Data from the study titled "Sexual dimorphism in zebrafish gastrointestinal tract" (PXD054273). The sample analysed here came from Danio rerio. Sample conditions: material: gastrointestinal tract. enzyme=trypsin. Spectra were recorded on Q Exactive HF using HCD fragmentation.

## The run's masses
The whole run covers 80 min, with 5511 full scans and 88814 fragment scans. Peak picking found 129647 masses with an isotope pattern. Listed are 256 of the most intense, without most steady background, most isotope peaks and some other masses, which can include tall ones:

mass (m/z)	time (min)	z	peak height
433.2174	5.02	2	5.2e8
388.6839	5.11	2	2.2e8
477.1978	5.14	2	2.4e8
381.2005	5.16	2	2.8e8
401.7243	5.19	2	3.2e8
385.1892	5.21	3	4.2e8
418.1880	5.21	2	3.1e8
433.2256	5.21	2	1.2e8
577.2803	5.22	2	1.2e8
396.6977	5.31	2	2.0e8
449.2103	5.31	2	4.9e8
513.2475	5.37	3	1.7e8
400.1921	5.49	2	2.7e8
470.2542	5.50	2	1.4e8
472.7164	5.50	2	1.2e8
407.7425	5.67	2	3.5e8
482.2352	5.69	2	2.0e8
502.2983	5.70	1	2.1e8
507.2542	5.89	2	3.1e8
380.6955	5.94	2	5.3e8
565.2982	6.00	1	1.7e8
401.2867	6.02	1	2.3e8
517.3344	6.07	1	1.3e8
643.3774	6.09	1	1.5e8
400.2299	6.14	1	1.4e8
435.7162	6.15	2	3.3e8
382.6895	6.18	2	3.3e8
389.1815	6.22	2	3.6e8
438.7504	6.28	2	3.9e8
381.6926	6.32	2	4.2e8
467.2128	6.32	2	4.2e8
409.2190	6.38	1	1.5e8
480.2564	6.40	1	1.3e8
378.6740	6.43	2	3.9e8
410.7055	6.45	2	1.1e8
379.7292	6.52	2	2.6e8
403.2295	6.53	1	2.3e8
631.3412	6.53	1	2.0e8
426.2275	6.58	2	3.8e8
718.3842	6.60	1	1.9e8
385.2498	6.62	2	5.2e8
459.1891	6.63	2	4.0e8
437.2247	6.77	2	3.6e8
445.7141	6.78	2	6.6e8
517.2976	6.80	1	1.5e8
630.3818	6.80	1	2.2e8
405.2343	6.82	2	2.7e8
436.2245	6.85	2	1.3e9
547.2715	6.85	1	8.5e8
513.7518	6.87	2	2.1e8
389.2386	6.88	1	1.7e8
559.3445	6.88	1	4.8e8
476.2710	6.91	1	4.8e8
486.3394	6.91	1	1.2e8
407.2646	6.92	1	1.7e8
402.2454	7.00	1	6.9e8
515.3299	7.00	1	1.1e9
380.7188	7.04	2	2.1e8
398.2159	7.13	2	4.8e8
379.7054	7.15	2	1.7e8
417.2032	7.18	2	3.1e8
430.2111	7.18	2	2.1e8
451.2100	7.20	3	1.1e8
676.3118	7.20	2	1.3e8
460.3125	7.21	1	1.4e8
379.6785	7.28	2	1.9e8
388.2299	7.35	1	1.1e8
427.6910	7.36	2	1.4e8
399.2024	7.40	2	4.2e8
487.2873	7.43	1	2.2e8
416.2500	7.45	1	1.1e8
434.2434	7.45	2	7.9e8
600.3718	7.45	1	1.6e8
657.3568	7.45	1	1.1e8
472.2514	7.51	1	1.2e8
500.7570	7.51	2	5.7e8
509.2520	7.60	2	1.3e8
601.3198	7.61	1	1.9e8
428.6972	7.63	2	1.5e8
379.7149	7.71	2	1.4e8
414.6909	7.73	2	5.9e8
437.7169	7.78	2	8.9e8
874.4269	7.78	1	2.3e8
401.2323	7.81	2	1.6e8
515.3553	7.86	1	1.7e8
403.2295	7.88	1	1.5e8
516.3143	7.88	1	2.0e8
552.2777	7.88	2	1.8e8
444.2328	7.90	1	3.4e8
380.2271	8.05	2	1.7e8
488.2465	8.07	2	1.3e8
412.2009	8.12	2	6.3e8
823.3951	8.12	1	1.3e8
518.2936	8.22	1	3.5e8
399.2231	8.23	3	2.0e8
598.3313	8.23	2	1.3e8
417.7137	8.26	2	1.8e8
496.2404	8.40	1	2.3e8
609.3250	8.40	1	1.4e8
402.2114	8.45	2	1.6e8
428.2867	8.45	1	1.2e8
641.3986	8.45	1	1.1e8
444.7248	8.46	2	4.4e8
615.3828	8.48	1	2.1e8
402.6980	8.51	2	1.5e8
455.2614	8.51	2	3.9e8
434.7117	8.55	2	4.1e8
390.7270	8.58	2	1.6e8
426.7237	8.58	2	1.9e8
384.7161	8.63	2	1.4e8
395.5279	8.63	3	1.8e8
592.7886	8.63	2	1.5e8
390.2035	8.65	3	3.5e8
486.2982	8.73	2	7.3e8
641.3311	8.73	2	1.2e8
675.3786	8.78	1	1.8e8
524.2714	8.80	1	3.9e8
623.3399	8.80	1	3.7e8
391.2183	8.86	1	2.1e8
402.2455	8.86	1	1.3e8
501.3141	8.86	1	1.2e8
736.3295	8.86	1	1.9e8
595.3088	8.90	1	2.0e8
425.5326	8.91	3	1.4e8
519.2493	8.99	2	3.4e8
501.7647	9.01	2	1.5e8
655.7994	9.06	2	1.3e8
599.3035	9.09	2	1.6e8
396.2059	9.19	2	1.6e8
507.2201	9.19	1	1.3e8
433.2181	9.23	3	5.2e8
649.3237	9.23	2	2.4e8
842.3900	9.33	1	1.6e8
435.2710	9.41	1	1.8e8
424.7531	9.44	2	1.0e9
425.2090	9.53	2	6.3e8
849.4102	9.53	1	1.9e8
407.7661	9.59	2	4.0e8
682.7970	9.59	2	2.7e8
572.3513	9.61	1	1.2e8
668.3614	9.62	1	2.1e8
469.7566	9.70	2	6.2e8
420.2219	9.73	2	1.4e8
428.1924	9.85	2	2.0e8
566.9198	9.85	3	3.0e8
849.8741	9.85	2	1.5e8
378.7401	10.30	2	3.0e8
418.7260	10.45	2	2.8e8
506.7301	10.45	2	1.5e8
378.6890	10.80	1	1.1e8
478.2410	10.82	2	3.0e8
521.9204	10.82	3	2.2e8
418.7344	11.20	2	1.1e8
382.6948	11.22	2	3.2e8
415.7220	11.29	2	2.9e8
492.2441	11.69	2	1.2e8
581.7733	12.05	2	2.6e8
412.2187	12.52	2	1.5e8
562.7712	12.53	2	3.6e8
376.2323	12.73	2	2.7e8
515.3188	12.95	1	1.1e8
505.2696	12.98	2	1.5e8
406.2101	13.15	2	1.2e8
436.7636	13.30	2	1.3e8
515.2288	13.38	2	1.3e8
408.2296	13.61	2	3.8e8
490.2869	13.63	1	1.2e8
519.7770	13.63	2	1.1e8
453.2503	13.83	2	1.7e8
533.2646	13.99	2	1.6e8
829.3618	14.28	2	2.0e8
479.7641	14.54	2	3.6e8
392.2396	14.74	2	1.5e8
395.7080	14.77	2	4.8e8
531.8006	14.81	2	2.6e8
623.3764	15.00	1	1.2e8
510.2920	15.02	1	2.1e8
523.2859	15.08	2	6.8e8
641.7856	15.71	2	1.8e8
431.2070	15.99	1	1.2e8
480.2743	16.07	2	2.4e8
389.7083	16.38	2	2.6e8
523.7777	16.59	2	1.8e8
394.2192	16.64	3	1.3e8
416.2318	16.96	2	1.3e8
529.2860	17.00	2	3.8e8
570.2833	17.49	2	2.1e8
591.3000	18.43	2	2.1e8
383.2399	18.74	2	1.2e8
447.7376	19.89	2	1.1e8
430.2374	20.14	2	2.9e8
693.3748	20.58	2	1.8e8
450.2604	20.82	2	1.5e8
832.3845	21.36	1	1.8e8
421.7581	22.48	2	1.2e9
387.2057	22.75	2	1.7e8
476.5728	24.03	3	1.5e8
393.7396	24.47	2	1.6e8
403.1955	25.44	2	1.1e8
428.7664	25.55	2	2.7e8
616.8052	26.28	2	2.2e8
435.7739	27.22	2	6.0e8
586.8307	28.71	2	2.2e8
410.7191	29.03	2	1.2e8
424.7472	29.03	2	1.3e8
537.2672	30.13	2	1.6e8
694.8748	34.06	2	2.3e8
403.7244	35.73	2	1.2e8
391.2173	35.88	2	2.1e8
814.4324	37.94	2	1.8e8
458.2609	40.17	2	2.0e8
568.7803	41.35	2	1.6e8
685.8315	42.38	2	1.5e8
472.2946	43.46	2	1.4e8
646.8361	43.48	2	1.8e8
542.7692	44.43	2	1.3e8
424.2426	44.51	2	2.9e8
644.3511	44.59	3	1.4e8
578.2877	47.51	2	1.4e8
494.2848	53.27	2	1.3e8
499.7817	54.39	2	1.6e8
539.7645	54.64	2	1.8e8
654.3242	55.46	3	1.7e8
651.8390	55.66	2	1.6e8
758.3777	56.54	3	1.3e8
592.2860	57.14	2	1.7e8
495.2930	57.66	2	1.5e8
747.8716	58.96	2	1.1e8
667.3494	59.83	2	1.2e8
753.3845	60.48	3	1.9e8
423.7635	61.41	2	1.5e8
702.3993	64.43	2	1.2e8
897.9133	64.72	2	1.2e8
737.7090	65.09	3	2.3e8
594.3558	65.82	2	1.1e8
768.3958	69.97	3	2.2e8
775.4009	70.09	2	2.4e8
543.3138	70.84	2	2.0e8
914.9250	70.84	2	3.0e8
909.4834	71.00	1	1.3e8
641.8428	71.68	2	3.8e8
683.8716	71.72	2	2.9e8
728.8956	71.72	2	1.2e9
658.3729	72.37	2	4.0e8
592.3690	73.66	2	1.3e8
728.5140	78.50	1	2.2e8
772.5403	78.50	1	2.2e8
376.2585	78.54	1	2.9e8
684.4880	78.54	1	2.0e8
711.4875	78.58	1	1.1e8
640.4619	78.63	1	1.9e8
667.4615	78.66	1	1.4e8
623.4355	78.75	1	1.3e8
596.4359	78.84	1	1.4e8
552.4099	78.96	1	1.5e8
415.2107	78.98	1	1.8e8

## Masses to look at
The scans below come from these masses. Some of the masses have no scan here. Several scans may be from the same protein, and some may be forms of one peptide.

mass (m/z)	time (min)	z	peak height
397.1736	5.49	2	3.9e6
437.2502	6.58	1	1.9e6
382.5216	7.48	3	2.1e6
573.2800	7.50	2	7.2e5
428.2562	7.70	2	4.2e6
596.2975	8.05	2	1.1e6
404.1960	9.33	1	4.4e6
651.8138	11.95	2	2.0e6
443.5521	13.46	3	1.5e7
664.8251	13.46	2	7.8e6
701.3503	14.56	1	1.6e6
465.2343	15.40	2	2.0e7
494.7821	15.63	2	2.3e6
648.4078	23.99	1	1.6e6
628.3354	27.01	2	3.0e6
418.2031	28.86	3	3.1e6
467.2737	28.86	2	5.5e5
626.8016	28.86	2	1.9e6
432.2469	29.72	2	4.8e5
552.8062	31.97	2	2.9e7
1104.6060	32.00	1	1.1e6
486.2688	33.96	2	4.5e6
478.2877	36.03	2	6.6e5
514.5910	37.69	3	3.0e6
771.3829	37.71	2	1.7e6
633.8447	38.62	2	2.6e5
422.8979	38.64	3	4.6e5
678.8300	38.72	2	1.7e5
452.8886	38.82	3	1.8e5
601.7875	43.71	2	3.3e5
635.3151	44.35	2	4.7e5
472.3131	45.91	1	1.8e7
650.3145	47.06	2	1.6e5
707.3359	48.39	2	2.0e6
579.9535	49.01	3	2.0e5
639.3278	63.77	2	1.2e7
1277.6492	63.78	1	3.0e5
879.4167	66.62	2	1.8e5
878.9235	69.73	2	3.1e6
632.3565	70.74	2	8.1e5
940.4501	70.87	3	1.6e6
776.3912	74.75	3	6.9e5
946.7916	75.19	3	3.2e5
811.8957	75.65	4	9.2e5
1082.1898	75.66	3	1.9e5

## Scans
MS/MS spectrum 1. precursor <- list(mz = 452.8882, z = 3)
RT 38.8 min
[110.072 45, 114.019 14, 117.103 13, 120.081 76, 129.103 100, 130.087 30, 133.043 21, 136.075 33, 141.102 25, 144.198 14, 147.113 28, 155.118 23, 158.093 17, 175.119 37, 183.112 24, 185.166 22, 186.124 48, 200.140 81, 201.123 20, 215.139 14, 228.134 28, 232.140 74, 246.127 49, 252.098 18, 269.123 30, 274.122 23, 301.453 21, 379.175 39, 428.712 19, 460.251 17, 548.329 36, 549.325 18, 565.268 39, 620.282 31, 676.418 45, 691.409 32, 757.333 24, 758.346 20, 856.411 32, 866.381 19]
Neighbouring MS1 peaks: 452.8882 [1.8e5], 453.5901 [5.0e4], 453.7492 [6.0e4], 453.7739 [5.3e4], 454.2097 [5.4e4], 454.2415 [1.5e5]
Rank 1: NIC(cam)IVHC(cam)LDGR (prob. 99%)
Source protein: Cyclin-G-associated kinase isoform X1 (gak, A0ACD6B7L2)
Peak annotations: [(110.072, "imm. H"), (133.043, "imm. C(cam)"), (158.093, "y1-NH3"), (175.119, "y1"), (200.140, "a2"), (228.134, "b2"), (232.140, "y2"), (379.175, "y6++"), (428.712, "y7++"), (460.251, "y4"), (565.268, "y9++"), (620.282, "y5"), (757.333, "y6"), (856.411, "y7")]

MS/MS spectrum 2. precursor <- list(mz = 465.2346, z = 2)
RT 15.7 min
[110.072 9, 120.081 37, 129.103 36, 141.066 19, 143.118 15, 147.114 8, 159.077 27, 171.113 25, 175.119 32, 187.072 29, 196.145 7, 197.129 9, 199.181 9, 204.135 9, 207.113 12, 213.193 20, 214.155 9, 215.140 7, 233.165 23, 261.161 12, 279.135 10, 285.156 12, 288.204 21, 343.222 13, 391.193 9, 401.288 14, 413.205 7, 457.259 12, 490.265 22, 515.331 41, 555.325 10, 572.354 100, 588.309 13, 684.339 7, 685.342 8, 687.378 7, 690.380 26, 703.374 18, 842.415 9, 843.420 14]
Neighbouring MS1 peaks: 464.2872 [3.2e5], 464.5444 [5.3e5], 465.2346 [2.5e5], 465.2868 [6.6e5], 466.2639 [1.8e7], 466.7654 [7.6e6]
Rank 1: unassigned

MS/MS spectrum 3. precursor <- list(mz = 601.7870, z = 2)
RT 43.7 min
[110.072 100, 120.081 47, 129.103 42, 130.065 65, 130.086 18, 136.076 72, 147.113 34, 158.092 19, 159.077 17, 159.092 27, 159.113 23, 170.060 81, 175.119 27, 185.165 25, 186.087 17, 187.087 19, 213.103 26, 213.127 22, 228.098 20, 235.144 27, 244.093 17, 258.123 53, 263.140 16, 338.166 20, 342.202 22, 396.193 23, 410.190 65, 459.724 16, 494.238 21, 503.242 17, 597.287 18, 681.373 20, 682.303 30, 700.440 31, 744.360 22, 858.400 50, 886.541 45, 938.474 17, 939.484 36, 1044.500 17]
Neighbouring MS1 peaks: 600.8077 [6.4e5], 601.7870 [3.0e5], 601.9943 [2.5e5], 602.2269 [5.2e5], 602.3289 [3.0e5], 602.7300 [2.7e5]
Rank 1: GTSVNFSEFSK (prob. 99%)
Source protein: High mobility group protein B2 (hmgb2a, A0A8M1N808)
Peak annotations: [(120.081, "imm. F"), (129.103, "y1-H2O"), (130.086, "y1-NH3"), (147.113, "y1"), (159.077, "b2"), (228.098, "b3-H2O"), (597.287, "y5"), (744.360, "y6"), (858.400, "y7"), (1044.500, "y9")]

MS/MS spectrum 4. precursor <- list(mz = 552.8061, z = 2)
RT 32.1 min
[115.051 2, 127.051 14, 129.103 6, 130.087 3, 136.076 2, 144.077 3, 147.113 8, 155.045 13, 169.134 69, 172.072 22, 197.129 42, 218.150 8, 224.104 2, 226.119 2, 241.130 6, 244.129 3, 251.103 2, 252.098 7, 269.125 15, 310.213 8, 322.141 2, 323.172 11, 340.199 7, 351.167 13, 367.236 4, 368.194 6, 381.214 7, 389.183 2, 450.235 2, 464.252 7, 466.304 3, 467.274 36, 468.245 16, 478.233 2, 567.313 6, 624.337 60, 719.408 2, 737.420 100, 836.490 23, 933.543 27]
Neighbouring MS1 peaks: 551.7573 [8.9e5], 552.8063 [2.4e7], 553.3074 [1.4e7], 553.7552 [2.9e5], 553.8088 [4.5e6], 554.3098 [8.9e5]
Rank 1: GNPVLGVSYAK (prob. 99%)
Source protein: alkaline phosphatase (alpi.2, Q4QRJ9)
Peak annotations: [(129.103, "y1-H2O"), (130.087, "y1-NH3"), (136.076, "imm. Y"), (144.077, "a2"), (147.113, "y1"), (155.045, "b2-NH3"), (169.134, "PV-CO internal"), (172.072, "b2"), (197.129, "PV internal"), (218.150, "y2"), (226.119, "GVS-H2O internal"), (241.130, "a3"), (244.129, "GVS internal"), (251.103, "SY internal"), (252.098, "b3-NH3"), (269.125, "b3"), (310.213, "PVL internal"), (322.141, "SYA internal"), (340.199, "a4"), (351.167, "b4-NH3"), (367.236, "PVLG internal"), (368.194, "b4"), (381.214, "y3"), (450.235, "y4-H2O"), (464.252, "b5-NH3"), (466.304, "PVLGV internal"), (467.274, "y9++"), (468.245, "y4"), (567.313, "y5"), (624.337, "y6"), (719.408, "y7-H2O"), (737.420, "y7"), (836.490, "y8"), (933.543, "y9")]

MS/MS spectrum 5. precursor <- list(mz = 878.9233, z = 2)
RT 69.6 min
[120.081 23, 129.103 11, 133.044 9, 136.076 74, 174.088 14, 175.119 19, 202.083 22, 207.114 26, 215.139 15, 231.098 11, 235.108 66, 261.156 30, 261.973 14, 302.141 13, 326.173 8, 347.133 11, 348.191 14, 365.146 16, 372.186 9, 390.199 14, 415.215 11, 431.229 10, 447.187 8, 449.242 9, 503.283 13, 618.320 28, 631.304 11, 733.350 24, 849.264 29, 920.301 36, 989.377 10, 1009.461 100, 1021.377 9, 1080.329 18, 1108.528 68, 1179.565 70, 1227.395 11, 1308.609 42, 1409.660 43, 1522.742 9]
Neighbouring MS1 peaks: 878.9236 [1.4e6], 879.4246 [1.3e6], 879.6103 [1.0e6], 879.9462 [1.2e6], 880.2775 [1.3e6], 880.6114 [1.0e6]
Rank 1: YALTEAVEFDNSIER (prob. 99%)
Source protein: alkaline phosphatase (alpi.2, Q4QRJ9)
Peak annotations: [(120.081, "imm. F"), (136.076, "imm. Y"), (174.088, "NS-CO internal"), (175.119, "y1"), (202.083, "NS internal"), (207.114, "a2"), (215.139, "LT internal"), (231.098, "TE internal"), (235.108, "b2"), (348.191, "b3"), (431.229, "b4-H2O"), (449.242, "b4"), (618.320, "y5"), (631.304, "b6-H2O"), (733.350, "y6"), (1009.461, "y8"), (1108.528, "y9"), (1179.565, "y10"), (1308.609, "y11"), (1409.660, "y12"), (1522.742, "y13")]

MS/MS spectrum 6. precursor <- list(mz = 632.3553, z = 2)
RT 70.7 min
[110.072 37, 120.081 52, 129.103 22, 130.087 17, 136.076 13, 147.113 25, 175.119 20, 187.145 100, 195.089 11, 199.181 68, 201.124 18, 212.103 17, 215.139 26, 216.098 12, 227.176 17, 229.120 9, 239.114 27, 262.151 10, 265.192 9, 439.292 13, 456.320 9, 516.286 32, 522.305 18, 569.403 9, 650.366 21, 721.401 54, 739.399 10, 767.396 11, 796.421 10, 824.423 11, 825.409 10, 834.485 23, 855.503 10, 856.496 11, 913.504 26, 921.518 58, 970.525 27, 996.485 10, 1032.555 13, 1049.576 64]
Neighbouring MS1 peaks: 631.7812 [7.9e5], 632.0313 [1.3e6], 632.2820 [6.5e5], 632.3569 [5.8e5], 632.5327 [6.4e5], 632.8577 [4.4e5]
Rank 1: TIQSLAQFISR (prob. 99%)
Source protein: Ubiquitin-like protein ATG12 isoform X1 (atg12, A0AC58HH68)
Peak annotations: [(120.081, "imm. F"), (175.119, "y1"), (187.145, "a2"), (201.124, "SL internal"), (215.139, "b2"), (216.098, "QS internal"), (262.151, "y2"), (516.286, "y9-H2O++"), (522.305, "y4"), (650.366, "y5"), (721.401, "y6"), (834.485, "y7"), (921.518, "y8"), (1032.555, "y9-NH3"), (1049.576, "y9")]

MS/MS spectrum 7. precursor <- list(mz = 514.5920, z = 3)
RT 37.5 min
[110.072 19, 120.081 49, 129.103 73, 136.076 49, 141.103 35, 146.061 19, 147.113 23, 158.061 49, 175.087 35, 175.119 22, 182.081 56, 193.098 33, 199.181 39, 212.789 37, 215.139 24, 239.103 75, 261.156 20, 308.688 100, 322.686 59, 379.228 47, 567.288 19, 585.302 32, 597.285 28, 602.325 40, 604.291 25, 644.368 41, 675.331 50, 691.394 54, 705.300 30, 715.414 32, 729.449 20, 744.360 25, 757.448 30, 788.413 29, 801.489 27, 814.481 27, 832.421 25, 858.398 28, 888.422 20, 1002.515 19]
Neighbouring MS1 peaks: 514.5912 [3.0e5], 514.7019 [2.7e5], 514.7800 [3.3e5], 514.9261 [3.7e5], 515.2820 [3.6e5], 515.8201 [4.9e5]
Compared with scan 3, the neutral mass is about 339.19 Da heavier. Recurring here: scan 3's y1, y5, y6 and y7.
Rank 1: KNPGTSVNFSEFSK (prob. 90%)
Source protein: High mobility group protein B2 (hmgb2a, A0A8M1N808)
Peak annotations: [(120.081, "imm. F"), (129.103, "y1-H2O"), (147.113, "y1"), (567.288, "b6-H2O"), (585.302, "b6"), (597.285, "y5"), (744.360, "y6"), (858.398, "y7")]

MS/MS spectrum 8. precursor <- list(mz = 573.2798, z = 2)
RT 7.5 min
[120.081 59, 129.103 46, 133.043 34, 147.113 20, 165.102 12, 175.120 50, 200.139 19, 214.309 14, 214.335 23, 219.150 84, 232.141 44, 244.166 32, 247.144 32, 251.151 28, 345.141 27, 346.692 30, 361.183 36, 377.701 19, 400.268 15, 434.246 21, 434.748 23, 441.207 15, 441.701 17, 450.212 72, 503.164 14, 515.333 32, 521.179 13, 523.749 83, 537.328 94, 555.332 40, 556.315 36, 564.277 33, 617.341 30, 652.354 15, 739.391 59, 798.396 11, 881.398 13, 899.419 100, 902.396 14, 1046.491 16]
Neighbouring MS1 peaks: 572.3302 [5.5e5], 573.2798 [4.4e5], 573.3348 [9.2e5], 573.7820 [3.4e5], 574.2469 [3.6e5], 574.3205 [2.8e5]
Rank 1: VFC(cam)SDHRPK (prob. 99%)
Source protein: High mobility group protein B2 (hmgb2a, A0A8M1N808)
Peak annotations: [(120.081, "imm. F"), (129.103, "y1-H2O"), (133.043, "imm. C(cam)"), (147.113, "y1"), (219.150, "a2"), (244.166, "y2"), (247.144, "b2"), (400.268, "y3"), (441.207, "y7-H2O++"), (441.701, "y7-NH3++"), (450.212, "y7++"), (523.749, "y8++"), (537.328, "y4"), (564.277, "precursor-H2O++"), (652.354, "y5"), (739.391, "y6"), (899.419, "y7"), (902.396, "b7"), (1046.491, "y8")]

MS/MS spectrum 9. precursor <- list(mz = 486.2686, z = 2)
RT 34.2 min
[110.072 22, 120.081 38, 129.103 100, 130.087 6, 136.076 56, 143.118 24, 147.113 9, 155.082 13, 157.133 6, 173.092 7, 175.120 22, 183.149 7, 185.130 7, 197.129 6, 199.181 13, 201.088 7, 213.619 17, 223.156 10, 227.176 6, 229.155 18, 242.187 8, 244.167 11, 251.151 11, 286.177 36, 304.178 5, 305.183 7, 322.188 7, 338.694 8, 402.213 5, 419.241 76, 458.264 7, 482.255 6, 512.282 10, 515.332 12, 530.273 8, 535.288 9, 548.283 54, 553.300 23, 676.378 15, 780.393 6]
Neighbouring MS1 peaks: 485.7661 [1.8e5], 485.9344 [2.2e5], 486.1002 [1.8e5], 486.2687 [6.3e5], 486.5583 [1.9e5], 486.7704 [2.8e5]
Rank 1: (pyro)-QALKEPFR (prob. 99%)
Source protein: Ependymin (epdl2, F1R8R9)
Peak annotations: [(120.081, "imm. F"), (155.082, "a2"), (175.120, "y1"), (304.178, "y2-H2O"), (322.188, "y2"), (338.694, "y5++"), (402.213, "y3-NH3"), (419.241, "y3"), (530.273, "y4-H2O"), (535.288, "b5-H2O"), (548.283, "y4"), (553.300, "b5"), (676.378, "y5"), (780.393, "b7-NH3")]

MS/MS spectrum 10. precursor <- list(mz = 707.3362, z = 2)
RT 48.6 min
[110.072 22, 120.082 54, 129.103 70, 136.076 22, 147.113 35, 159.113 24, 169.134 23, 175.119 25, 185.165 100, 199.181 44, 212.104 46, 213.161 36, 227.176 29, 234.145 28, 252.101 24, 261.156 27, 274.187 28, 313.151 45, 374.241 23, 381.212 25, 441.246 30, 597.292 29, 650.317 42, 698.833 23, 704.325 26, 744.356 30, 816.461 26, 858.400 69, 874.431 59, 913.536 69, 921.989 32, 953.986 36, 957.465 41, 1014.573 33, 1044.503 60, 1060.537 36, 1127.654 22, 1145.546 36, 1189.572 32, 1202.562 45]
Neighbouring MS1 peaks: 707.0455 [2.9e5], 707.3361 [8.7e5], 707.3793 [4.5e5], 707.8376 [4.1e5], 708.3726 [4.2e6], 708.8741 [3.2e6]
Against scan 7, the neutral mass is about 128.10 Da lighter. Shared peaks include that scan's y1, y5, y6 and y7.
Rank 1: NPGTSVNFSEFSK (prob. 99%)
Source protein: High mobility group protein B2 (hmgb2a, A0A8M1N808)
Peak annotations: [(120.082, "imm. F"), (129.103, "y1-H2O"), (147.113, "y1"), (212.104, "b2"), (234.145, "y2"), (252.101, "b3-NH3"), (381.212, "y3"), (597.292, "y5"), (650.317, "y12++"), (698.833, "precursor-NH3++"), (744.356, "y6"), (858.400, "y7"), (957.465, "y8"), (1044.503, "y9"), (1145.546, "y10"), (1202.562, "y11")]

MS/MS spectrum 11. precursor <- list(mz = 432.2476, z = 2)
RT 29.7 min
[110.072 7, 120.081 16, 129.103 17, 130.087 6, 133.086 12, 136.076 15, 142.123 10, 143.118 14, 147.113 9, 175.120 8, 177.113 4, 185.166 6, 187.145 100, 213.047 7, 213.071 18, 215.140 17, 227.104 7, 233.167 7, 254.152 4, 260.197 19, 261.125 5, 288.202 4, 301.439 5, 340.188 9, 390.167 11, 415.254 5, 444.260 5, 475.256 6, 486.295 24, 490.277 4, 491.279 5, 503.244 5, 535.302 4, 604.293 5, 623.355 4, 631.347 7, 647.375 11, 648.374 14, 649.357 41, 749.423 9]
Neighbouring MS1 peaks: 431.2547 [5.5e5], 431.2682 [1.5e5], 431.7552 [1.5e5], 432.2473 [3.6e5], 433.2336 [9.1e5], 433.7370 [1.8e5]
Rank 1: TIYPELK (prob. 98%)
Source protein: UDP-glucose ceramide glucosyltransferase-like 1 (uggt1, A0A8M9QEQ5)
Peak annotations: [(129.103, "y1-H2O"), (130.087, "y1-NH3"), (136.076, "imm. Y"), (147.113, "y1"), (187.145, "a2"), (215.140, "b2"), (227.104, "PE internal"), (260.197, "y2"), (261.125, "YP internal"), (340.188, "PEL internal"), (390.167, "YPE internal"), (475.256, "b4"), (486.295, "y4"), (604.293, "b5"), (631.347, "y5-H2O"), (649.357, "y5")]

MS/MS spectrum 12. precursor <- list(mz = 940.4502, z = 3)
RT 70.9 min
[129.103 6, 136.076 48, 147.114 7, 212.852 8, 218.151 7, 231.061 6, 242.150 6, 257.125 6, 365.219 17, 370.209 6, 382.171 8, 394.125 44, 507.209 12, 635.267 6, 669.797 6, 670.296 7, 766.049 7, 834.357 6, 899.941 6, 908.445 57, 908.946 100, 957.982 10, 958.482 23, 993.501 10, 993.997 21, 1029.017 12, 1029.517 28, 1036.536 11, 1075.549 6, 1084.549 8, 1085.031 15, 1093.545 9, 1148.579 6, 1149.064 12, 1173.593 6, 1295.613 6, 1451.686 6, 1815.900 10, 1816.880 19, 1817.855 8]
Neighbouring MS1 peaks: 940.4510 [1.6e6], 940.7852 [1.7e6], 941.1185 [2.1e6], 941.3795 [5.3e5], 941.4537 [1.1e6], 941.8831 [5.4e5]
Rank 1: DDYLQQAAVPLDSETHGSEDVAIFAK (prob. 99%)
Source protein: alkaline phosphatase (alpi.2, Q4QRJ9)
Peak annotations: [(129.103, "y1-H2O"), (136.076, "imm. Y"), (147.114, "y1"), (218.151, "y2"), (231.061, "b2"), (242.150, "LQ internal"), (257.125, "QQ internal"), (365.219, "y3"), (370.209, "LQQ internal"), (394.125, "b3"), (507.209, "b4"), (635.267, "b5"), (834.357, "b7"), (899.941, "y17-NH3++"), (908.445, "y17++"), (908.946, "y17++ 13C"), (957.982, "y18++"), (958.482, "y18++ 13C"), (993.501, "y19++"), (993.997, "y19++ 13C"), (1029.017, "y20++"), (1029.517, "y20++ 13C"), (1036.536, "y10"), (1084.549, "y21-NH3++"), (1148.579, "y22-NH3++"), (1173.593, "y11"), (1815.900, "y17")]

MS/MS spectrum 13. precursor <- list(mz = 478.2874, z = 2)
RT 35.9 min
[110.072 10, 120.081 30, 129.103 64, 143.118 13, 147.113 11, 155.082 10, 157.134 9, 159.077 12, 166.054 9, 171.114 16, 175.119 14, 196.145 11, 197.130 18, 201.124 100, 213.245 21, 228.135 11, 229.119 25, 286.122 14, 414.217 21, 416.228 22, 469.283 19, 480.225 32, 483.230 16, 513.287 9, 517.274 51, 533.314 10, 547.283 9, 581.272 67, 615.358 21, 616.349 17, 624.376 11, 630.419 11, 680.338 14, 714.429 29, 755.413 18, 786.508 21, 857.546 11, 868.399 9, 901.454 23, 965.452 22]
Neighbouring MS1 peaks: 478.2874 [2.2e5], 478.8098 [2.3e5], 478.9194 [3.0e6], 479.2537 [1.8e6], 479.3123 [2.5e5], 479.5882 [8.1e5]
Rank 1: QLVNVNLR (prob. 90%)
Source protein: UDP-glucose ceramide glucosyltransferase-like 1 (uggt1, A0A8M9QEQ5)
Peak annotations: [(175.119, "y1"), (469.283, "precursor-H2O++"), (615.358, "y5"), (714.429, "y6")]
Apparently also in the isolation window: VAGVAVIISK, charge 2, m/z 478.81; its peaks: y1 147.113, b2 171.114, b3 228.135, y6 630.419, y8 786.508, y9 857.546

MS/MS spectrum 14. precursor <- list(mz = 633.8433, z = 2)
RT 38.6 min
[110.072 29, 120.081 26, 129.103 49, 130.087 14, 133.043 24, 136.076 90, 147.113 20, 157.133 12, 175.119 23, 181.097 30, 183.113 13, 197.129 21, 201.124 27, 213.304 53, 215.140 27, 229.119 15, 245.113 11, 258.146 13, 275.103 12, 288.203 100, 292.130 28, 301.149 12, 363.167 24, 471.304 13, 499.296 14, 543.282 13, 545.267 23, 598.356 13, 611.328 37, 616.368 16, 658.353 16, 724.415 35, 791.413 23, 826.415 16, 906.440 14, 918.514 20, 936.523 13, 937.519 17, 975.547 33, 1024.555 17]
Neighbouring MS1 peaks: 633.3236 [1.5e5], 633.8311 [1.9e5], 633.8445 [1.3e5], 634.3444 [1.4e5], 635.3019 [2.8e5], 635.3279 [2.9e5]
Rank 1: ELSNVLHADIR (prob. 99%)
Source protein: Protein MON2 homolog (mon2, A0A8M9P6K6)
Peak annotations: [(110.072, "imm. H"), (175.119, "y1"), (215.140, "a2"), (288.203, "y2"), (301.149, "SNV internal"), (543.282, "b5"), (611.328, "y5"), (724.415, "y6"), (937.519, "y8"), (1024.555, "y9")]

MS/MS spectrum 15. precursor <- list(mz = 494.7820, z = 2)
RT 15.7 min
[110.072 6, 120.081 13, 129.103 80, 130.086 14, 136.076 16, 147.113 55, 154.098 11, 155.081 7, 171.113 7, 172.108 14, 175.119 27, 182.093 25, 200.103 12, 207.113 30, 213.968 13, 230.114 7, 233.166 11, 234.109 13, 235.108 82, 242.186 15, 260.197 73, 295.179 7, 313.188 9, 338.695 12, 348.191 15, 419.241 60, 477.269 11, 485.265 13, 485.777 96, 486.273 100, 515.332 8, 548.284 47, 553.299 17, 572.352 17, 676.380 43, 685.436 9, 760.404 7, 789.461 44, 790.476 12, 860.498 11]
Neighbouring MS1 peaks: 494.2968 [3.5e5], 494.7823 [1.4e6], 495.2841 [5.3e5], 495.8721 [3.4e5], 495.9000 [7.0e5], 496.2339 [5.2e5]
Relative to scan 9, the neutral mass is about 17.03 Da heavier. The peaks in common include scan 9's y1, y3, y4, y5 and y5++.
Rank 1: QALKEPFR (prob. 99%)
Source protein: Ependymin (epdl2, F1R8R9)
Peak annotations: [(120.081, "imm. F"), (172.108, "a2"), (175.119, "y1"), (182.093, "b2-H2O"), (200.103, "b2"), (242.186, "LK internal"), (295.179, "b3-H2O"), (313.188, "b3"), (338.695, "y5++"), (419.241, "y3"), (485.777, "precursor-H2O++"), (486.273, "precursor-NH3++"), (548.284, "y4"), (553.299, "b5-NH3"), (676.380, "y5"), (789.461, "y6"), (860.498, "y7")]

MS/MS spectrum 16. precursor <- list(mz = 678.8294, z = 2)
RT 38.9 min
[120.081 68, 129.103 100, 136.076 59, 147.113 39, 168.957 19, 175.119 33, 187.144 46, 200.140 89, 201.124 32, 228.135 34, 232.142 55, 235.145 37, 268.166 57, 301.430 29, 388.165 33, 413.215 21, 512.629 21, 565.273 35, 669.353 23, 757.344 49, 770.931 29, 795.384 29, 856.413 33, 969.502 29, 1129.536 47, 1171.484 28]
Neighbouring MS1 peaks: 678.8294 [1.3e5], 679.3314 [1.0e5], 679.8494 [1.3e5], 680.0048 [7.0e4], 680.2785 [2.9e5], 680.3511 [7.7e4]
Same neutral mass as scan 1, at another charge and at about the same time. The peaks in common include that scan's b2, y1, y2, y6, y7 and y9++.
Rank 1: NIC(cam)IVHC(cam)LDGR (prob. 99%)
Source protein: Cyclin-G-associated kinase isoform X1 (gak, A0ACD6B7L2)
Peak annotations: [(175.119, "y1"), (200.140, "a2"), (228.135, "b2"), (232.142, "y2"), (388.165, "b3"), (565.273, "y9++"), (757.344, "y6"), (856.413, "y7"), (969.502, "y8"), (1129.536, "y9")]

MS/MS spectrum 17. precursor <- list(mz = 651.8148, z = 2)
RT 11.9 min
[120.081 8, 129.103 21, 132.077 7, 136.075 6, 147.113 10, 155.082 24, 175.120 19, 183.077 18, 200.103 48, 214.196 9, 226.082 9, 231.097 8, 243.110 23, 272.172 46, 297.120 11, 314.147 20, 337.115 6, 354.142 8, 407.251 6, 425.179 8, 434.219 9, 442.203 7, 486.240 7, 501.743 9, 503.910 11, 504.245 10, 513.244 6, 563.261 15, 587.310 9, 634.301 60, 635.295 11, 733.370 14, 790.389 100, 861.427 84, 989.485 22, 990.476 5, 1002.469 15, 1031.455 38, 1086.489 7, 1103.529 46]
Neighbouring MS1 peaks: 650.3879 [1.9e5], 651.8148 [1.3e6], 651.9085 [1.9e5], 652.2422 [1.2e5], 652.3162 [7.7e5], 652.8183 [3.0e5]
Rank 1: AQNQAGVAEC(cam)VR (prob. 99%)
Source protein: Zgc:92481 (vwa5a, Q66HV5)
Peak annotations: [(175.120, "y1"), (183.077, "b2-NH3"), (200.103, "b2"), (243.110, "QN internal"), (297.120, "b3-NH3"), (314.147, "b3"), (425.179, "b4-NH3"), (434.219, "y3"), (442.203, "b4"), (486.240, "y9-H2O++"), (513.244, "b5"), (563.261, "y4"), (634.301, "y5"), (733.370, "y6"), (790.389, "y7"), (861.427, "y8"), (989.485, "y9"), (1086.489, "y10-NH3"), (1103.529, "y10")]

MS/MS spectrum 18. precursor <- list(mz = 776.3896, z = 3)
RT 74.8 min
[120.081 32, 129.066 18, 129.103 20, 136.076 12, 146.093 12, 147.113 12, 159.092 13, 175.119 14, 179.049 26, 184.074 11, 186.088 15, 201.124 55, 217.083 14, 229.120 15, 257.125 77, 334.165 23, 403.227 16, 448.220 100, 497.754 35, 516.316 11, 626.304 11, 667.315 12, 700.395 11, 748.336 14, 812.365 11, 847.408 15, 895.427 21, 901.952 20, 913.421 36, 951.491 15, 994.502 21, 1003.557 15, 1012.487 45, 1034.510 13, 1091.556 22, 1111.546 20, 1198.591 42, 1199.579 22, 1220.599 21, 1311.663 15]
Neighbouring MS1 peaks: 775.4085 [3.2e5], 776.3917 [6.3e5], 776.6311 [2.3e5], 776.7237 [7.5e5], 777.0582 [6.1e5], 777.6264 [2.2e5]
Rank 1: AGQLTSELDTLSVVTADHSHVF (prob. 90%)
Source protein: alkaline phosphatase (alpi.2, Q4QRJ9)
Peak annotations: [(120.081, "imm. F"), (129.066, "b2"), (257.125, "b3"), (626.304, "y5"), (812.365, "y7"), (913.421, "y8"), (1012.487, "y9"), (1091.556, "y20-NH3++"), (1111.546, "y10"), (1198.591, "y11"), (1199.579, "b12-NH3"), (1311.663, "y12")]

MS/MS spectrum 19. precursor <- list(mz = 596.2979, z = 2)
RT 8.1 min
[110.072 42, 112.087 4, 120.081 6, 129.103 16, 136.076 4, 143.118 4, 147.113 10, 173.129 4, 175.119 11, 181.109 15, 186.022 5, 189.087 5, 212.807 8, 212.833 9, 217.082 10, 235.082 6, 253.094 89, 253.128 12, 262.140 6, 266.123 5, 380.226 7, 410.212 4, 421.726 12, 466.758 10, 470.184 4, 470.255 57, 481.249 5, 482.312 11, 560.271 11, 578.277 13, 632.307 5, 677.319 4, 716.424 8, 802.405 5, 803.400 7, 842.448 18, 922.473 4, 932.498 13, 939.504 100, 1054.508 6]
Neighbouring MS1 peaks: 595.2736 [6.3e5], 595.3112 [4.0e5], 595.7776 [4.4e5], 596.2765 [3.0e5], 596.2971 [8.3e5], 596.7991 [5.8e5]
Rank 1: HDPPLSQNQR (prob. 99%)
Source protein: Protein MON2 homolog (mon2, A0A8M9P6K6)
Peak annotations: [(110.072, "imm. H"), (112.087, "imm. R-NH3"), (175.119, "y1"), (235.082, "b2-H2O"), (253.094, "b2"), (421.726, "y7++"), (470.255, "y8++"), (632.307, "y5"), (842.448, "y7"), (922.473, "y8-NH3"), (939.504, "y8")]

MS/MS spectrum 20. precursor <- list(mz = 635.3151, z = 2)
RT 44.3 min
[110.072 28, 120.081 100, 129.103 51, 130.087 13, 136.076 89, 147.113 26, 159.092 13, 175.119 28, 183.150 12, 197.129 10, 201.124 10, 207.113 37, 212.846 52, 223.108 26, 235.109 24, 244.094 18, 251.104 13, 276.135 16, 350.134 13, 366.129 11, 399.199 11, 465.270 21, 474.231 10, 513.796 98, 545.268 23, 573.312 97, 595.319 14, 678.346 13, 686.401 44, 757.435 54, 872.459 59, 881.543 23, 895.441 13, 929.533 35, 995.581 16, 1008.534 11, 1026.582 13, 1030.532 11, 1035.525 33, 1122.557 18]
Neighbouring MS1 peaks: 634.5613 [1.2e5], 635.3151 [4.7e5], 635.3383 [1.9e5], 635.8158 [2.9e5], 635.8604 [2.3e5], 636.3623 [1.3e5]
Rank 1: FSYDAIGQNVR (prob. 99%)
Source protein: Ependymin (epdl2, F1R8R9)
Peak annotations: [(120.081, "imm. F"), (136.076, "imm. Y"), (175.119, "y1"), (207.113, "a2"), (223.108, "SY-CO internal"), (235.109, "b2"), (251.104, "SY internal"), (350.134, "YDA internal"), (366.129, "SYD internal"), (399.199, "GQNV internal"), (573.312, "y5"), (686.401, "y6"), (757.435, "y7"), (872.459, "y8"), (1035.525, "y9"), (1122.557, "y10")]

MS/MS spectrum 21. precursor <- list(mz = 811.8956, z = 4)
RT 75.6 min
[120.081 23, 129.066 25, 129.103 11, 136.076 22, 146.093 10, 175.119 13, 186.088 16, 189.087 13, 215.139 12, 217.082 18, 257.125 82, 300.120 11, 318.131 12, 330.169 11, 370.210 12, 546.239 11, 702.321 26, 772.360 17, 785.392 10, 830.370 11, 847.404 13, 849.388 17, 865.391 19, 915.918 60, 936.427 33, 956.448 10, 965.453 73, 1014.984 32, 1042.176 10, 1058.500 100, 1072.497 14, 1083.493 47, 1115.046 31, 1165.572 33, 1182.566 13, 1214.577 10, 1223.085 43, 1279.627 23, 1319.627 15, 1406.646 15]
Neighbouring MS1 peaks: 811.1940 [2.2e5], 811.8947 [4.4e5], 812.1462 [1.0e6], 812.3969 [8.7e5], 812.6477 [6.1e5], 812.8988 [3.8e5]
Rank 1: AGQLTSELDTLSVVTADHSHVFSFGGYSYR (prob. 99%)
Source protein: alkaline phosphatase (alpi.2, Q4QRJ9)
Peak annotations: [(120.081, "imm. F"), (129.066, "b2"), (136.076, "imm. Y"), (175.119, "y1"), (186.088, "GQ internal"), (189.087, "TS internal"), (215.139, "LT internal"), (217.082, "SE internal"), (257.125, "b3"), (300.120, "TSE-H2O internal"), (318.131, "TSE internal"), (330.169, "SEL internal"), (370.210, "b4"), (702.321, "y6"), (772.360, "y13++"), (849.388, "y7"), (865.391, "y15++"), (915.918, "y16++"), (936.427, "y8"), (956.448, "y17-H2O++"), (965.453, "y17++"), (1014.984, "y18++"), (1058.500, "y19++"), (1083.493, "y9"), (1115.046, "y20++"), (1165.572, "y21++"), (1182.566, "y10"), (1214.577, "y22-NH3++"), (1223.085, "y22++"), (1279.627, "y23++"), (1319.627, "y11"), (1406.646, "y12")]

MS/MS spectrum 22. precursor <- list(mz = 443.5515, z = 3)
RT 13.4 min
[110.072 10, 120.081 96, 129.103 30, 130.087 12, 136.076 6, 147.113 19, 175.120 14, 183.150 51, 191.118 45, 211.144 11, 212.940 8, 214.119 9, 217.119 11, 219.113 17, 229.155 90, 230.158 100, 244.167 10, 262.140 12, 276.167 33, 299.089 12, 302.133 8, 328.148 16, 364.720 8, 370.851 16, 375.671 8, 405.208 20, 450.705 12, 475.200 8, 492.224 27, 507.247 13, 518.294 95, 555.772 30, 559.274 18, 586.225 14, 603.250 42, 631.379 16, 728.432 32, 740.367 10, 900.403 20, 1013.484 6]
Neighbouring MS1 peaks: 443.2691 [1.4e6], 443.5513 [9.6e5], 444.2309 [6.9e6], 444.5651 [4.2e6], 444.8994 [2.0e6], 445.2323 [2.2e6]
Rank 1: FAPIC(cam)HNQVDK (prob. 99%)
Source protein: Prosaposin isoform X2 (sftpba, A0AC58GLA8)
Peak annotations: [(110.072, "imm. H"), (120.081, "imm. F"), (129.103, "y1-H2O"), (130.087, "y1-NH3"), (147.113, "y1"), (191.118, "a2"), (219.113, "b2"), (262.140, "y2"), (370.851, "y9+++"), (450.705, "y7++"), (507.247, "y8++"), (555.772, "y9++"), (740.367, "y6"), (900.403, "y7"), (1013.484, "y8")]

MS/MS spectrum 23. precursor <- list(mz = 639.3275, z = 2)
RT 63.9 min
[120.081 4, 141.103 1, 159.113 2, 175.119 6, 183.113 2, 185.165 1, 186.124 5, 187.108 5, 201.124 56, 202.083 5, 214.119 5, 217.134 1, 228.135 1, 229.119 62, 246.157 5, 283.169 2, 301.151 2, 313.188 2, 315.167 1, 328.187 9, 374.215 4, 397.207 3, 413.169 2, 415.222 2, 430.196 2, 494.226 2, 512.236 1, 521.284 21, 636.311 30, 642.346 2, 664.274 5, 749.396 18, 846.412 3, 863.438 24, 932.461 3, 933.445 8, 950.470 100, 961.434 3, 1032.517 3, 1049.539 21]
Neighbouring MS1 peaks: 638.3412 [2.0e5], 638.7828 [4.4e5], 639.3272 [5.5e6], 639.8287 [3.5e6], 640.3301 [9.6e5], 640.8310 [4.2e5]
Rank 1: DLVSNLDFQAR (prob. 99%)
Source protein: Prosaposin isoform X2 (sftpba, A0AC58GLA8)
Peak annotations: [(120.081, "imm. F"), (159.113, "VS-CO internal"), (175.119, "y1"), (187.108, "VS internal"), (201.124, "a2"), (202.083, "SN internal"), (228.135, "NL internal"), (229.119, "b2"), (246.157, "y2"), (301.151, "VSN internal"), (315.167, "SNL internal"), (328.187, "b3"), (374.215, "y3"), (397.207, "b4-H2O"), (415.222, "b4"), (430.196, "SNLD internal"), (512.236, "b5-NH3"), (521.284, "y4"), (636.311, "y5"), (642.346, "b6"), (749.396, "y6"), (846.412, "y7-NH3"), (863.438, "y7"), (932.461, "y8-H2O"), (933.445, "y8-NH3"), (950.470, "y8"), (1049.539, "y9")]

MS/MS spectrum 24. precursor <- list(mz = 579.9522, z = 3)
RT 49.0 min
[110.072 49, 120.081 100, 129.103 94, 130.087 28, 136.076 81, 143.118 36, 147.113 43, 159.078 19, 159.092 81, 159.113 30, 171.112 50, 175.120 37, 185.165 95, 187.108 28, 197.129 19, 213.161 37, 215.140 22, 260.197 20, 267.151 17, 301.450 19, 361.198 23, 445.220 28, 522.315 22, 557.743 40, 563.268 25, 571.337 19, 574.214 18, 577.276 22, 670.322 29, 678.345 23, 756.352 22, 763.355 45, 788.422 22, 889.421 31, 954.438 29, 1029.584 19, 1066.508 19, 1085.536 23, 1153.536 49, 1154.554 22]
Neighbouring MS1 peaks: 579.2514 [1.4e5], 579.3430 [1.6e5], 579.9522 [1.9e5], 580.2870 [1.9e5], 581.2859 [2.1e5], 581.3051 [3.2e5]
Rank 1: IVGEWSDYDQEIKR (prob. 90%)
Source protein: UDP-glucose ceramide glucosyltransferase-like 1 (uggt1, A0A8M9QEQ5)
Peak annotations: [(136.076, "imm. Y"), (159.092, "imm. W"), (175.120, "y1"), (185.165, "a2"), (213.161, "b2"), (577.276, "y9++"), (670.322, "y10++"), (763.355, "y12++"), (788.422, "y6"), (1066.508, "y8"), (1153.536, "y9")]

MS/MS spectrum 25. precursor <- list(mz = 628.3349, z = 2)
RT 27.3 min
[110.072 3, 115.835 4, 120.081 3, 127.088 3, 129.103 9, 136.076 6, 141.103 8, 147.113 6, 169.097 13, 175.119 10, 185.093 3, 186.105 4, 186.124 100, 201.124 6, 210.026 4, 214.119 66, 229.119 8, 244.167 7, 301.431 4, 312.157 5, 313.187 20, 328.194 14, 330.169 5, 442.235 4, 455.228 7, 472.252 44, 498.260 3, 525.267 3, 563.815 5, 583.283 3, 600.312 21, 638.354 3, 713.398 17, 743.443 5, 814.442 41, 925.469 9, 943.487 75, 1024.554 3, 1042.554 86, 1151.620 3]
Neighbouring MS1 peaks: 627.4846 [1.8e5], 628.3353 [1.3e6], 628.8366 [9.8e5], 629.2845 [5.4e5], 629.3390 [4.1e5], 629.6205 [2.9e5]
Rank 1: NVVETLQPAER (prob. 99%)
Source protein: Very-long-chain 3-oxoacyl-CoA reductase-A (hsd17b12a, Q6P3L6)
Peak annotations: [(141.103, "PA-CO internal"), (169.097, "PA internal"), (175.119, "y1"), (186.124, "a2"), (201.124, "VE-CO internal"), (214.119, "b2"), (229.119, "VE internal"), (312.157, "VET-H2O internal"), (313.187, "b3"), (330.169, "VET internal"), (442.235, "b4"), (455.228, "y4-NH3"), (472.252, "y4"), (525.267, "b5-H2O"), (583.283, "y5-NH3"), (600.312, "y5"), (638.354, "b6-H2O"), (713.398, "y6"), (814.442, "y7"), (925.469, "y8-H2O"), (943.487, "y8"), (1042.554, "y9")]

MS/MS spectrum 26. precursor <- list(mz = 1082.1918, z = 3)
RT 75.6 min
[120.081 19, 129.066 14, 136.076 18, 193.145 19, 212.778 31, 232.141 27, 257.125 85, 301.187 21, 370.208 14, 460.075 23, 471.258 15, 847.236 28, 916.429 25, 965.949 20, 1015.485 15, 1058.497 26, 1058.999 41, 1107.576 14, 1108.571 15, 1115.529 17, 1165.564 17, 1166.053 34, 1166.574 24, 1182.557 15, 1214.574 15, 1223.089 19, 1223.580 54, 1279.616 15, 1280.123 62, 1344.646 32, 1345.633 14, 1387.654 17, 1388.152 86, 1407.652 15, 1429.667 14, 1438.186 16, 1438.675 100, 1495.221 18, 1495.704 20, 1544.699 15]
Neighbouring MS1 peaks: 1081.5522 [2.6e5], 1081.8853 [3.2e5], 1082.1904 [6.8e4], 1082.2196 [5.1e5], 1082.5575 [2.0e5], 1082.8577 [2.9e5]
Same neutral mass as scan 21, in a different charge state and at about the same time. Recurring here: scan 21's b2, b3, b4, y10, y19++, y21++, y22++ and y23++.
Rank 1: AGQLTSELDTLSVVTADHSHVFSFGGYSYR (prob. 90%)
Source protein: alkaline phosphatase (alpi.2, Q4QRJ9)
Peak annotations: [(120.081, "imm. F"), (129.066, "b2"), (136.076, "imm. Y"), (257.125, "b3"), (370.208, "b4"), (471.258, "b5"), (1058.497, "y19++"), (1058.999, "y19++ 13C"), (1165.564, "y21++"), (1182.557, "y10"), (1214.574, "y22-NH3++"), (1223.089, "y22++"), (1279.616, "y23++"), (1387.654, "y25++"), (1429.667, "y26-NH3++"), (1438.186, "y26++")]

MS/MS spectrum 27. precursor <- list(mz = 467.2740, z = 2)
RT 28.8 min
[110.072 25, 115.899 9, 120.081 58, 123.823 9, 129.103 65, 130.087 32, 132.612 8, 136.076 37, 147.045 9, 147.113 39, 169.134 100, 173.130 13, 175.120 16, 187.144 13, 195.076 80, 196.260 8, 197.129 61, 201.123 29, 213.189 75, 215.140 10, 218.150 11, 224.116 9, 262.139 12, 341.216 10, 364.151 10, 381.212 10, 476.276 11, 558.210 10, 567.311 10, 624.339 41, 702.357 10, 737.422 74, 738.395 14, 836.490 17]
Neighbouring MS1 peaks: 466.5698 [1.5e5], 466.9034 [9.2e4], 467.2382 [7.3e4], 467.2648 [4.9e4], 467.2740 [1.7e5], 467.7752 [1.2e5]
Relative to scan 4, this peptide measures about 171.06 Da lighter. Shared peaks include that scan's y1, y2, y3, y5, y6, y7 and y8. Moved by the same mass: scan 4's b4 to 197.129 (b2 here).
Rank 1: PVLGVSYAK (prob. 99%)
Source protein: alkaline phosphatase (alpi.2, Q4QRJ9)
Peak annotations: [(129.103, "y1-H2O"), (130.087, "y1-NH3"), (136.076, "imm. Y"), (147.113, "y1"), (169.134, "a2"), (197.129, "b2"), (201.123, "y2-NH3"), (218.150, "y2"), (381.212, "y3"), (567.311, "y5"), (624.339, "y6"), (737.422, "y7"), (836.490, "y8")]

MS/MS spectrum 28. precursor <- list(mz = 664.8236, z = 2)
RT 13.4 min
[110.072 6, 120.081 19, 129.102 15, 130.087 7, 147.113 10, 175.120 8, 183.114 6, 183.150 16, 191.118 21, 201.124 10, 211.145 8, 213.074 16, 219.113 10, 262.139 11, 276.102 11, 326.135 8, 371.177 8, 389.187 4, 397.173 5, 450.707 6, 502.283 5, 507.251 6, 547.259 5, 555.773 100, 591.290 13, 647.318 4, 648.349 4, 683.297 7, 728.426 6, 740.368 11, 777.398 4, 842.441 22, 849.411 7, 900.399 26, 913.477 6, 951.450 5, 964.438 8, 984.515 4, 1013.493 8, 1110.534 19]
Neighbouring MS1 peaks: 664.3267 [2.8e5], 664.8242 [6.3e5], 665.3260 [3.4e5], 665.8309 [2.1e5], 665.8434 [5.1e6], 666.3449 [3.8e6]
Same neutral mass as scan 22, at another charge and at about the same time. Recurring here: that scan's y1, y2, y6, y7, y7++, y8, y8++ and y9++.
Rank 1: FAPIC(cam)HNQVDK (prob. 99%)
Source protein: Prosaposin isoform X2 (sftpba, A0AC58GLA8)
Peak annotations: [(110.072, "imm. H"), (120.081, "imm. F"), (129.102, "y1-H2O"), (130.087, "y1-NH3"), (147.113, "y1"), (183.150, "PI-CO internal"), (191.118, "a2"), (211.145, "PI internal"), (219.113, "b2"), (262.139, "y2"), (371.177, "PIC(cam) internal"), (450.707, "y7++"), (507.251, "y8++"), (547.259, "y9-NH3++"), (555.773, "y9++"), (591.290, "y10++"), (740.368, "y6"), (900.399, "y7"), (1013.493, "y8"), (1110.534, "y9")]

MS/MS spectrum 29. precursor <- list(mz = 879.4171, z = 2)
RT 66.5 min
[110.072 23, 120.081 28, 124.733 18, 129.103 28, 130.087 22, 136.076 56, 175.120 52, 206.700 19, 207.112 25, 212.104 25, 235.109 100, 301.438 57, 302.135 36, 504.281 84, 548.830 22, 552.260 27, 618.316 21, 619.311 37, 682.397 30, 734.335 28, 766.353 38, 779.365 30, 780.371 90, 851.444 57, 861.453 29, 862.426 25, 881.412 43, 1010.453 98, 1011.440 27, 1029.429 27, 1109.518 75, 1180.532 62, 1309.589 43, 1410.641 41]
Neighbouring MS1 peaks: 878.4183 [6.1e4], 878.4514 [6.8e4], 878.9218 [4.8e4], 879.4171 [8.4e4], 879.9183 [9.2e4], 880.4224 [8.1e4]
Relative to scan 5, the neutral mass is about 0.99 Da heavier. The peaks in common include scan 5's b2 and y1. Moved by the same mass: that scan's y5 to 619.311, y6 to 734.335, y8 to 1010.453, y9 to 1109.518, y11 to 1309.589.
Rank 1: YALTEAVEFDN(deam)SIER (prob. 98%)
Source protein: alkaline phosphatase (alpi.2, Q4QRJ9)
Peak annotations: [(120.081, "imm. F"), (136.076, "imm. Y"), (175.120, "y1"), (207.112, "a2"), (235.109, "b2"), (302.135, "TEA internal"), (504.281, "y4"), (619.311, "y5"), (734.335, "y6"), (881.412, "y7"), (1010.453, "y8"), (1109.518, "y9"), (1309.589, "y11"), (1410.641, "y12")]

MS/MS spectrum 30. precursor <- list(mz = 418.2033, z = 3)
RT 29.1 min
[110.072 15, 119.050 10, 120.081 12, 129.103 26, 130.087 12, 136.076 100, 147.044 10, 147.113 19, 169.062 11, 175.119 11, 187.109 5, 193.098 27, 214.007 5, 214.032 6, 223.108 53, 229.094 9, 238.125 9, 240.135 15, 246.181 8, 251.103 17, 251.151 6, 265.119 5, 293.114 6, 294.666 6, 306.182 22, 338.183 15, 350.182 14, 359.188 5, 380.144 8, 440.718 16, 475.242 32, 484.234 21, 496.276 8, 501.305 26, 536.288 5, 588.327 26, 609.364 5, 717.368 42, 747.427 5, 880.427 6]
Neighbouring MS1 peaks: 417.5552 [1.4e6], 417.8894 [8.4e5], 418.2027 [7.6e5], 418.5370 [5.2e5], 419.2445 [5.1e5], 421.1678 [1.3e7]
Rank 1: EGVSYEIHYR (prob. 99%)
Source protein: Ependymin (epdl2, F1R8R9)
Peak annotations: [(110.072, "imm. H"), (136.076, "imm. Y"), (169.062, "b2-H2O"), (175.119, "y1"), (187.109, "VS internal"), (223.108, "SY-CO internal"), (238.125, "y3++"), (251.103, "SY internal"), (251.151, "IH internal"), (265.119, "YE-CO internal"), (293.114, "YE internal"), (294.666, "y4++"), (338.183, "y2"), (350.182, "y5-H2O++"), (359.188, "y5++"), (380.144, "SYE internal"), (440.718, "y6++"), (475.242, "y3"), (484.234, "y7++"), (588.327, "y4"), (717.368, "y5"), (880.427, "y6")]

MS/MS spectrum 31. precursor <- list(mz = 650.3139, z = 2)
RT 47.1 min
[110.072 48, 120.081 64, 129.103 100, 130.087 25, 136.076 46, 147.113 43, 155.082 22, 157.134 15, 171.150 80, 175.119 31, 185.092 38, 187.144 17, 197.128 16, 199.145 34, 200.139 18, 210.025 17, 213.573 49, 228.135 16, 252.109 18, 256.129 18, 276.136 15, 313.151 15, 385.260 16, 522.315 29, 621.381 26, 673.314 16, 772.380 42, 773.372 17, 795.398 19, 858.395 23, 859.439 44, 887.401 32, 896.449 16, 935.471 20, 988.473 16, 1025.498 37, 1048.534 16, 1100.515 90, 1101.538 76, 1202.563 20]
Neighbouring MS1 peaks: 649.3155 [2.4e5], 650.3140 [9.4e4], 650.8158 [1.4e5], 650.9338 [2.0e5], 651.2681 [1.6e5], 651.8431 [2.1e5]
Against scan 3, the neutral mass is about 97.05 Da heavier. Shared peaks include scan 3's y1 and y7. Shifted by that mass: scan 3's b2 to 256.129 (b3 here).
Rank 1: PGTSVNFSEFSK (prob. 80%); alternatively other (prob. 20%)
Source protein: High mobility group protein B2 (hmgb2a, A0A8M1N808), if the peptide is right
Peak annotations: [(120.081, "imm. F"), (129.103, "y1-H2O"), (130.087, "y1-NH3"), (147.113, "y1"), (155.082, "b2"), (228.135, "a3"), (256.129, "b3"), (858.395, "y7"), (1202.563, "y11")]

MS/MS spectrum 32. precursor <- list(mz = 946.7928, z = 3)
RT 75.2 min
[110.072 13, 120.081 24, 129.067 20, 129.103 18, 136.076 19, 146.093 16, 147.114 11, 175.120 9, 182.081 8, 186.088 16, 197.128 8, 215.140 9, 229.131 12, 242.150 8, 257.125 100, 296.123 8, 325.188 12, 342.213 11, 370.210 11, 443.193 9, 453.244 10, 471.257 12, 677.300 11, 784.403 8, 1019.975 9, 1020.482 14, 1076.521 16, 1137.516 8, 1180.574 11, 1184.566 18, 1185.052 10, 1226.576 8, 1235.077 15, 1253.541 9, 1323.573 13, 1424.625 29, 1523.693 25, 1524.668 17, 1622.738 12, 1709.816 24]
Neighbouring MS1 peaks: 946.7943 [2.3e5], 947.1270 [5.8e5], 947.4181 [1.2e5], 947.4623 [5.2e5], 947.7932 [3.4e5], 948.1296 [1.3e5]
Compared with scan 21, this peptide measures about 406.20 Da lighter. Shared peaks include that scan's b2, b3 and b4. Moved by the same mass, divided by the ion's charge: that scan's y6 to 296.123 (y3 here), y7 to 443.193 (y4 here), y9 to 677.300 (y6 here), y22++ to 1019.975 (y19++ here), y23++ to 1076.521 (y20++ here).
Rank 1: AGQLTSELDTLSVVTADHSHVFSFGGY (prob. 99%)
Source protein: alkaline phosphatase (alpi.2, Q4QRJ9)
Peak annotations: [(110.072, "imm. H"), (120.081, "imm. F"), (129.067, "b2"), (136.076, "imm. Y"), (182.081, "y1"), (186.088, "GQ internal"), (197.128, "LT-H2O internal"), (215.140, "LT internal"), (229.131, "a3"), (242.150, "QL internal"), (257.125, "b3"), (296.123, "y3"), (342.213, "a4"), (370.210, "b4"), (443.193, "y4"), (453.244, "b5-H2O"), (471.257, "b5"), (677.300, "y6"), (1019.975, "y19++"), (1020.482, "y19++ 13C"), (1076.521, "y20++"), (1137.516, "y10"), (1184.566, "y22++"), (1235.077, "y23++"), (1323.573, "y12"), (1424.625, "y13"), (1523.693, "y14"), (1622.738, "y15"), (1709.816, "y16")]

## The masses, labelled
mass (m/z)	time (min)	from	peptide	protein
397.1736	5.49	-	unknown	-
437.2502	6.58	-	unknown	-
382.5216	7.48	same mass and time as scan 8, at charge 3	VFC(cam)SDHRPK	hmgb2a
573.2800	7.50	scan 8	VFC(cam)SDHRPK	hmgb2a
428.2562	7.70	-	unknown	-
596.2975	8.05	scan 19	HDPPLSQNQR	mon2
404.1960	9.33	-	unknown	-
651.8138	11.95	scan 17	AQNQAGVAEC(cam)VR	vwa5a
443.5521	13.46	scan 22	FAPIC(cam)HNQVDK	sftpba
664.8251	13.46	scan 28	FAPIC(cam)HNQVDK	sftpba
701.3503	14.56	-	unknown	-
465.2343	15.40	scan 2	unknown	-
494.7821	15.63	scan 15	QALKEPFR	epdl2
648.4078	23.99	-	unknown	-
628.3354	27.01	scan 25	NVVETLQPAER	hsd17b12a
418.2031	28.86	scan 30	EGVSYEIHYR	epdl2
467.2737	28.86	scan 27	PVLGVSYAK	alpi.2
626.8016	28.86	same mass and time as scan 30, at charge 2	EGVSYEIHYR	epdl2
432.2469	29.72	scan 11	TIYPELK	uggt1
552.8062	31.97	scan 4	GNPVLGVSYAK	alpi.2
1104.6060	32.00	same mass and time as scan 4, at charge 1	GNPVLGVSYAK	alpi.2
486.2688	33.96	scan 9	(pyro)-QALKEPFR	epdl2
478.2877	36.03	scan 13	QLVNVNLR	uggt1
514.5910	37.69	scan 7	KNPGTSVNFSEFSK	hmgb2a
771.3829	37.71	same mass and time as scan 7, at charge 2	KNPGTSVNFSEFSK	hmgb2a
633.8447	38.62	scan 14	ELSNVLHADIR	mon2
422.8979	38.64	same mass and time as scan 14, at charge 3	ELSNVLHADIR	mon2
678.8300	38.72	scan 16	NIC(cam)IVHC(cam)LDGR	gak
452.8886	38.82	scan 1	NIC(cam)IVHC(cam)LDGR	gak
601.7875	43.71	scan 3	GTSVNFSEFSK	hmgb2a
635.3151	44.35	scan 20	FSYDAIGQNVR	epdl2
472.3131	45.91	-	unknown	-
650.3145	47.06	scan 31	PGTSVNFSEFSK (uncertain)	hmgb2a, if the peptide is right
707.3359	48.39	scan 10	NPGTSVNFSEFSK	hmgb2a
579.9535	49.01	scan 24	IVGEWSDYDQEIKR	uggt1
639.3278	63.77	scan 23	DLVSNLDFQAR	sftpba
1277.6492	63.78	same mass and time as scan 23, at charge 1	DLVSNLDFQAR	sftpba
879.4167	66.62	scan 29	YALTEAVEFDN(deam)SIER	alpi.2
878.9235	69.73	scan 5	YALTEAVEFDNSIER	alpi.2
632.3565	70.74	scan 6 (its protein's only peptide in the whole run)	TIQSLAQFISR	atg12 (rests on one peptide)
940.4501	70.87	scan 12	DDYLQQAAVPLDSETHGSEDVAIFAK	alpi.2
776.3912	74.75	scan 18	AGQLTSELDTLSVVTADHSHVF	alpi.2
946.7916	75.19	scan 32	AGQLTSELDTLSVVTADHSHVFSFGGY	alpi.2
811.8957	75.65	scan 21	AGQLTSELDTLSVVTADHSHVFSFGGYSYR	alpi.2
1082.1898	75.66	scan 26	AGQLTSELDTLSVVTADHSHVFSFGGYSYR	alpi.2

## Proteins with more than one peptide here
- Scans 3, 7, 8 and 10: 4 peptides of High mobility group protein B2 (hmgb2a, A0A8M1N808). These scans cover residues 29-42 and 104-112 of its 213 residues. Scan 31 may belong here too.
- Scans 4, 5, 12, 18, 21, 26, 27, 29 and 32: 7 peptides of alkaline phosphatase (alpi.2, Q4QRJ9). These scans cover residues 345-400 and 436-461 of its 521 residues.
- Scans 9, 15, 20 and 30: 3 peptides of Ependymin (epdl2, F1R8R9). These scans cover residues 48-58, 80-89 and 96-103 of its 213 residues.
- Scans 11, 13 and 24: 3 peptides of UDP-glucose ceramide glucosyltransferase-like 1 (uggt1, A0A8M9QEQ5). These scans cover residues 286-292, 1006-1013 and 1504-1517 of its 1550 residues.
- Scans 14 and 19: 2 peptides of Protein MON2 homolog (mon2, A0A8M9P6K6). These scans cover residues 841-850 and 861-871 of its 1711 residues.
- Scans 22, 23 and 28: 2 peptides of Prosaposin isoform X2 (sftpba, A0AC58GLA8). These scans cover residues 59-69 and 85-95 of its 356 residues.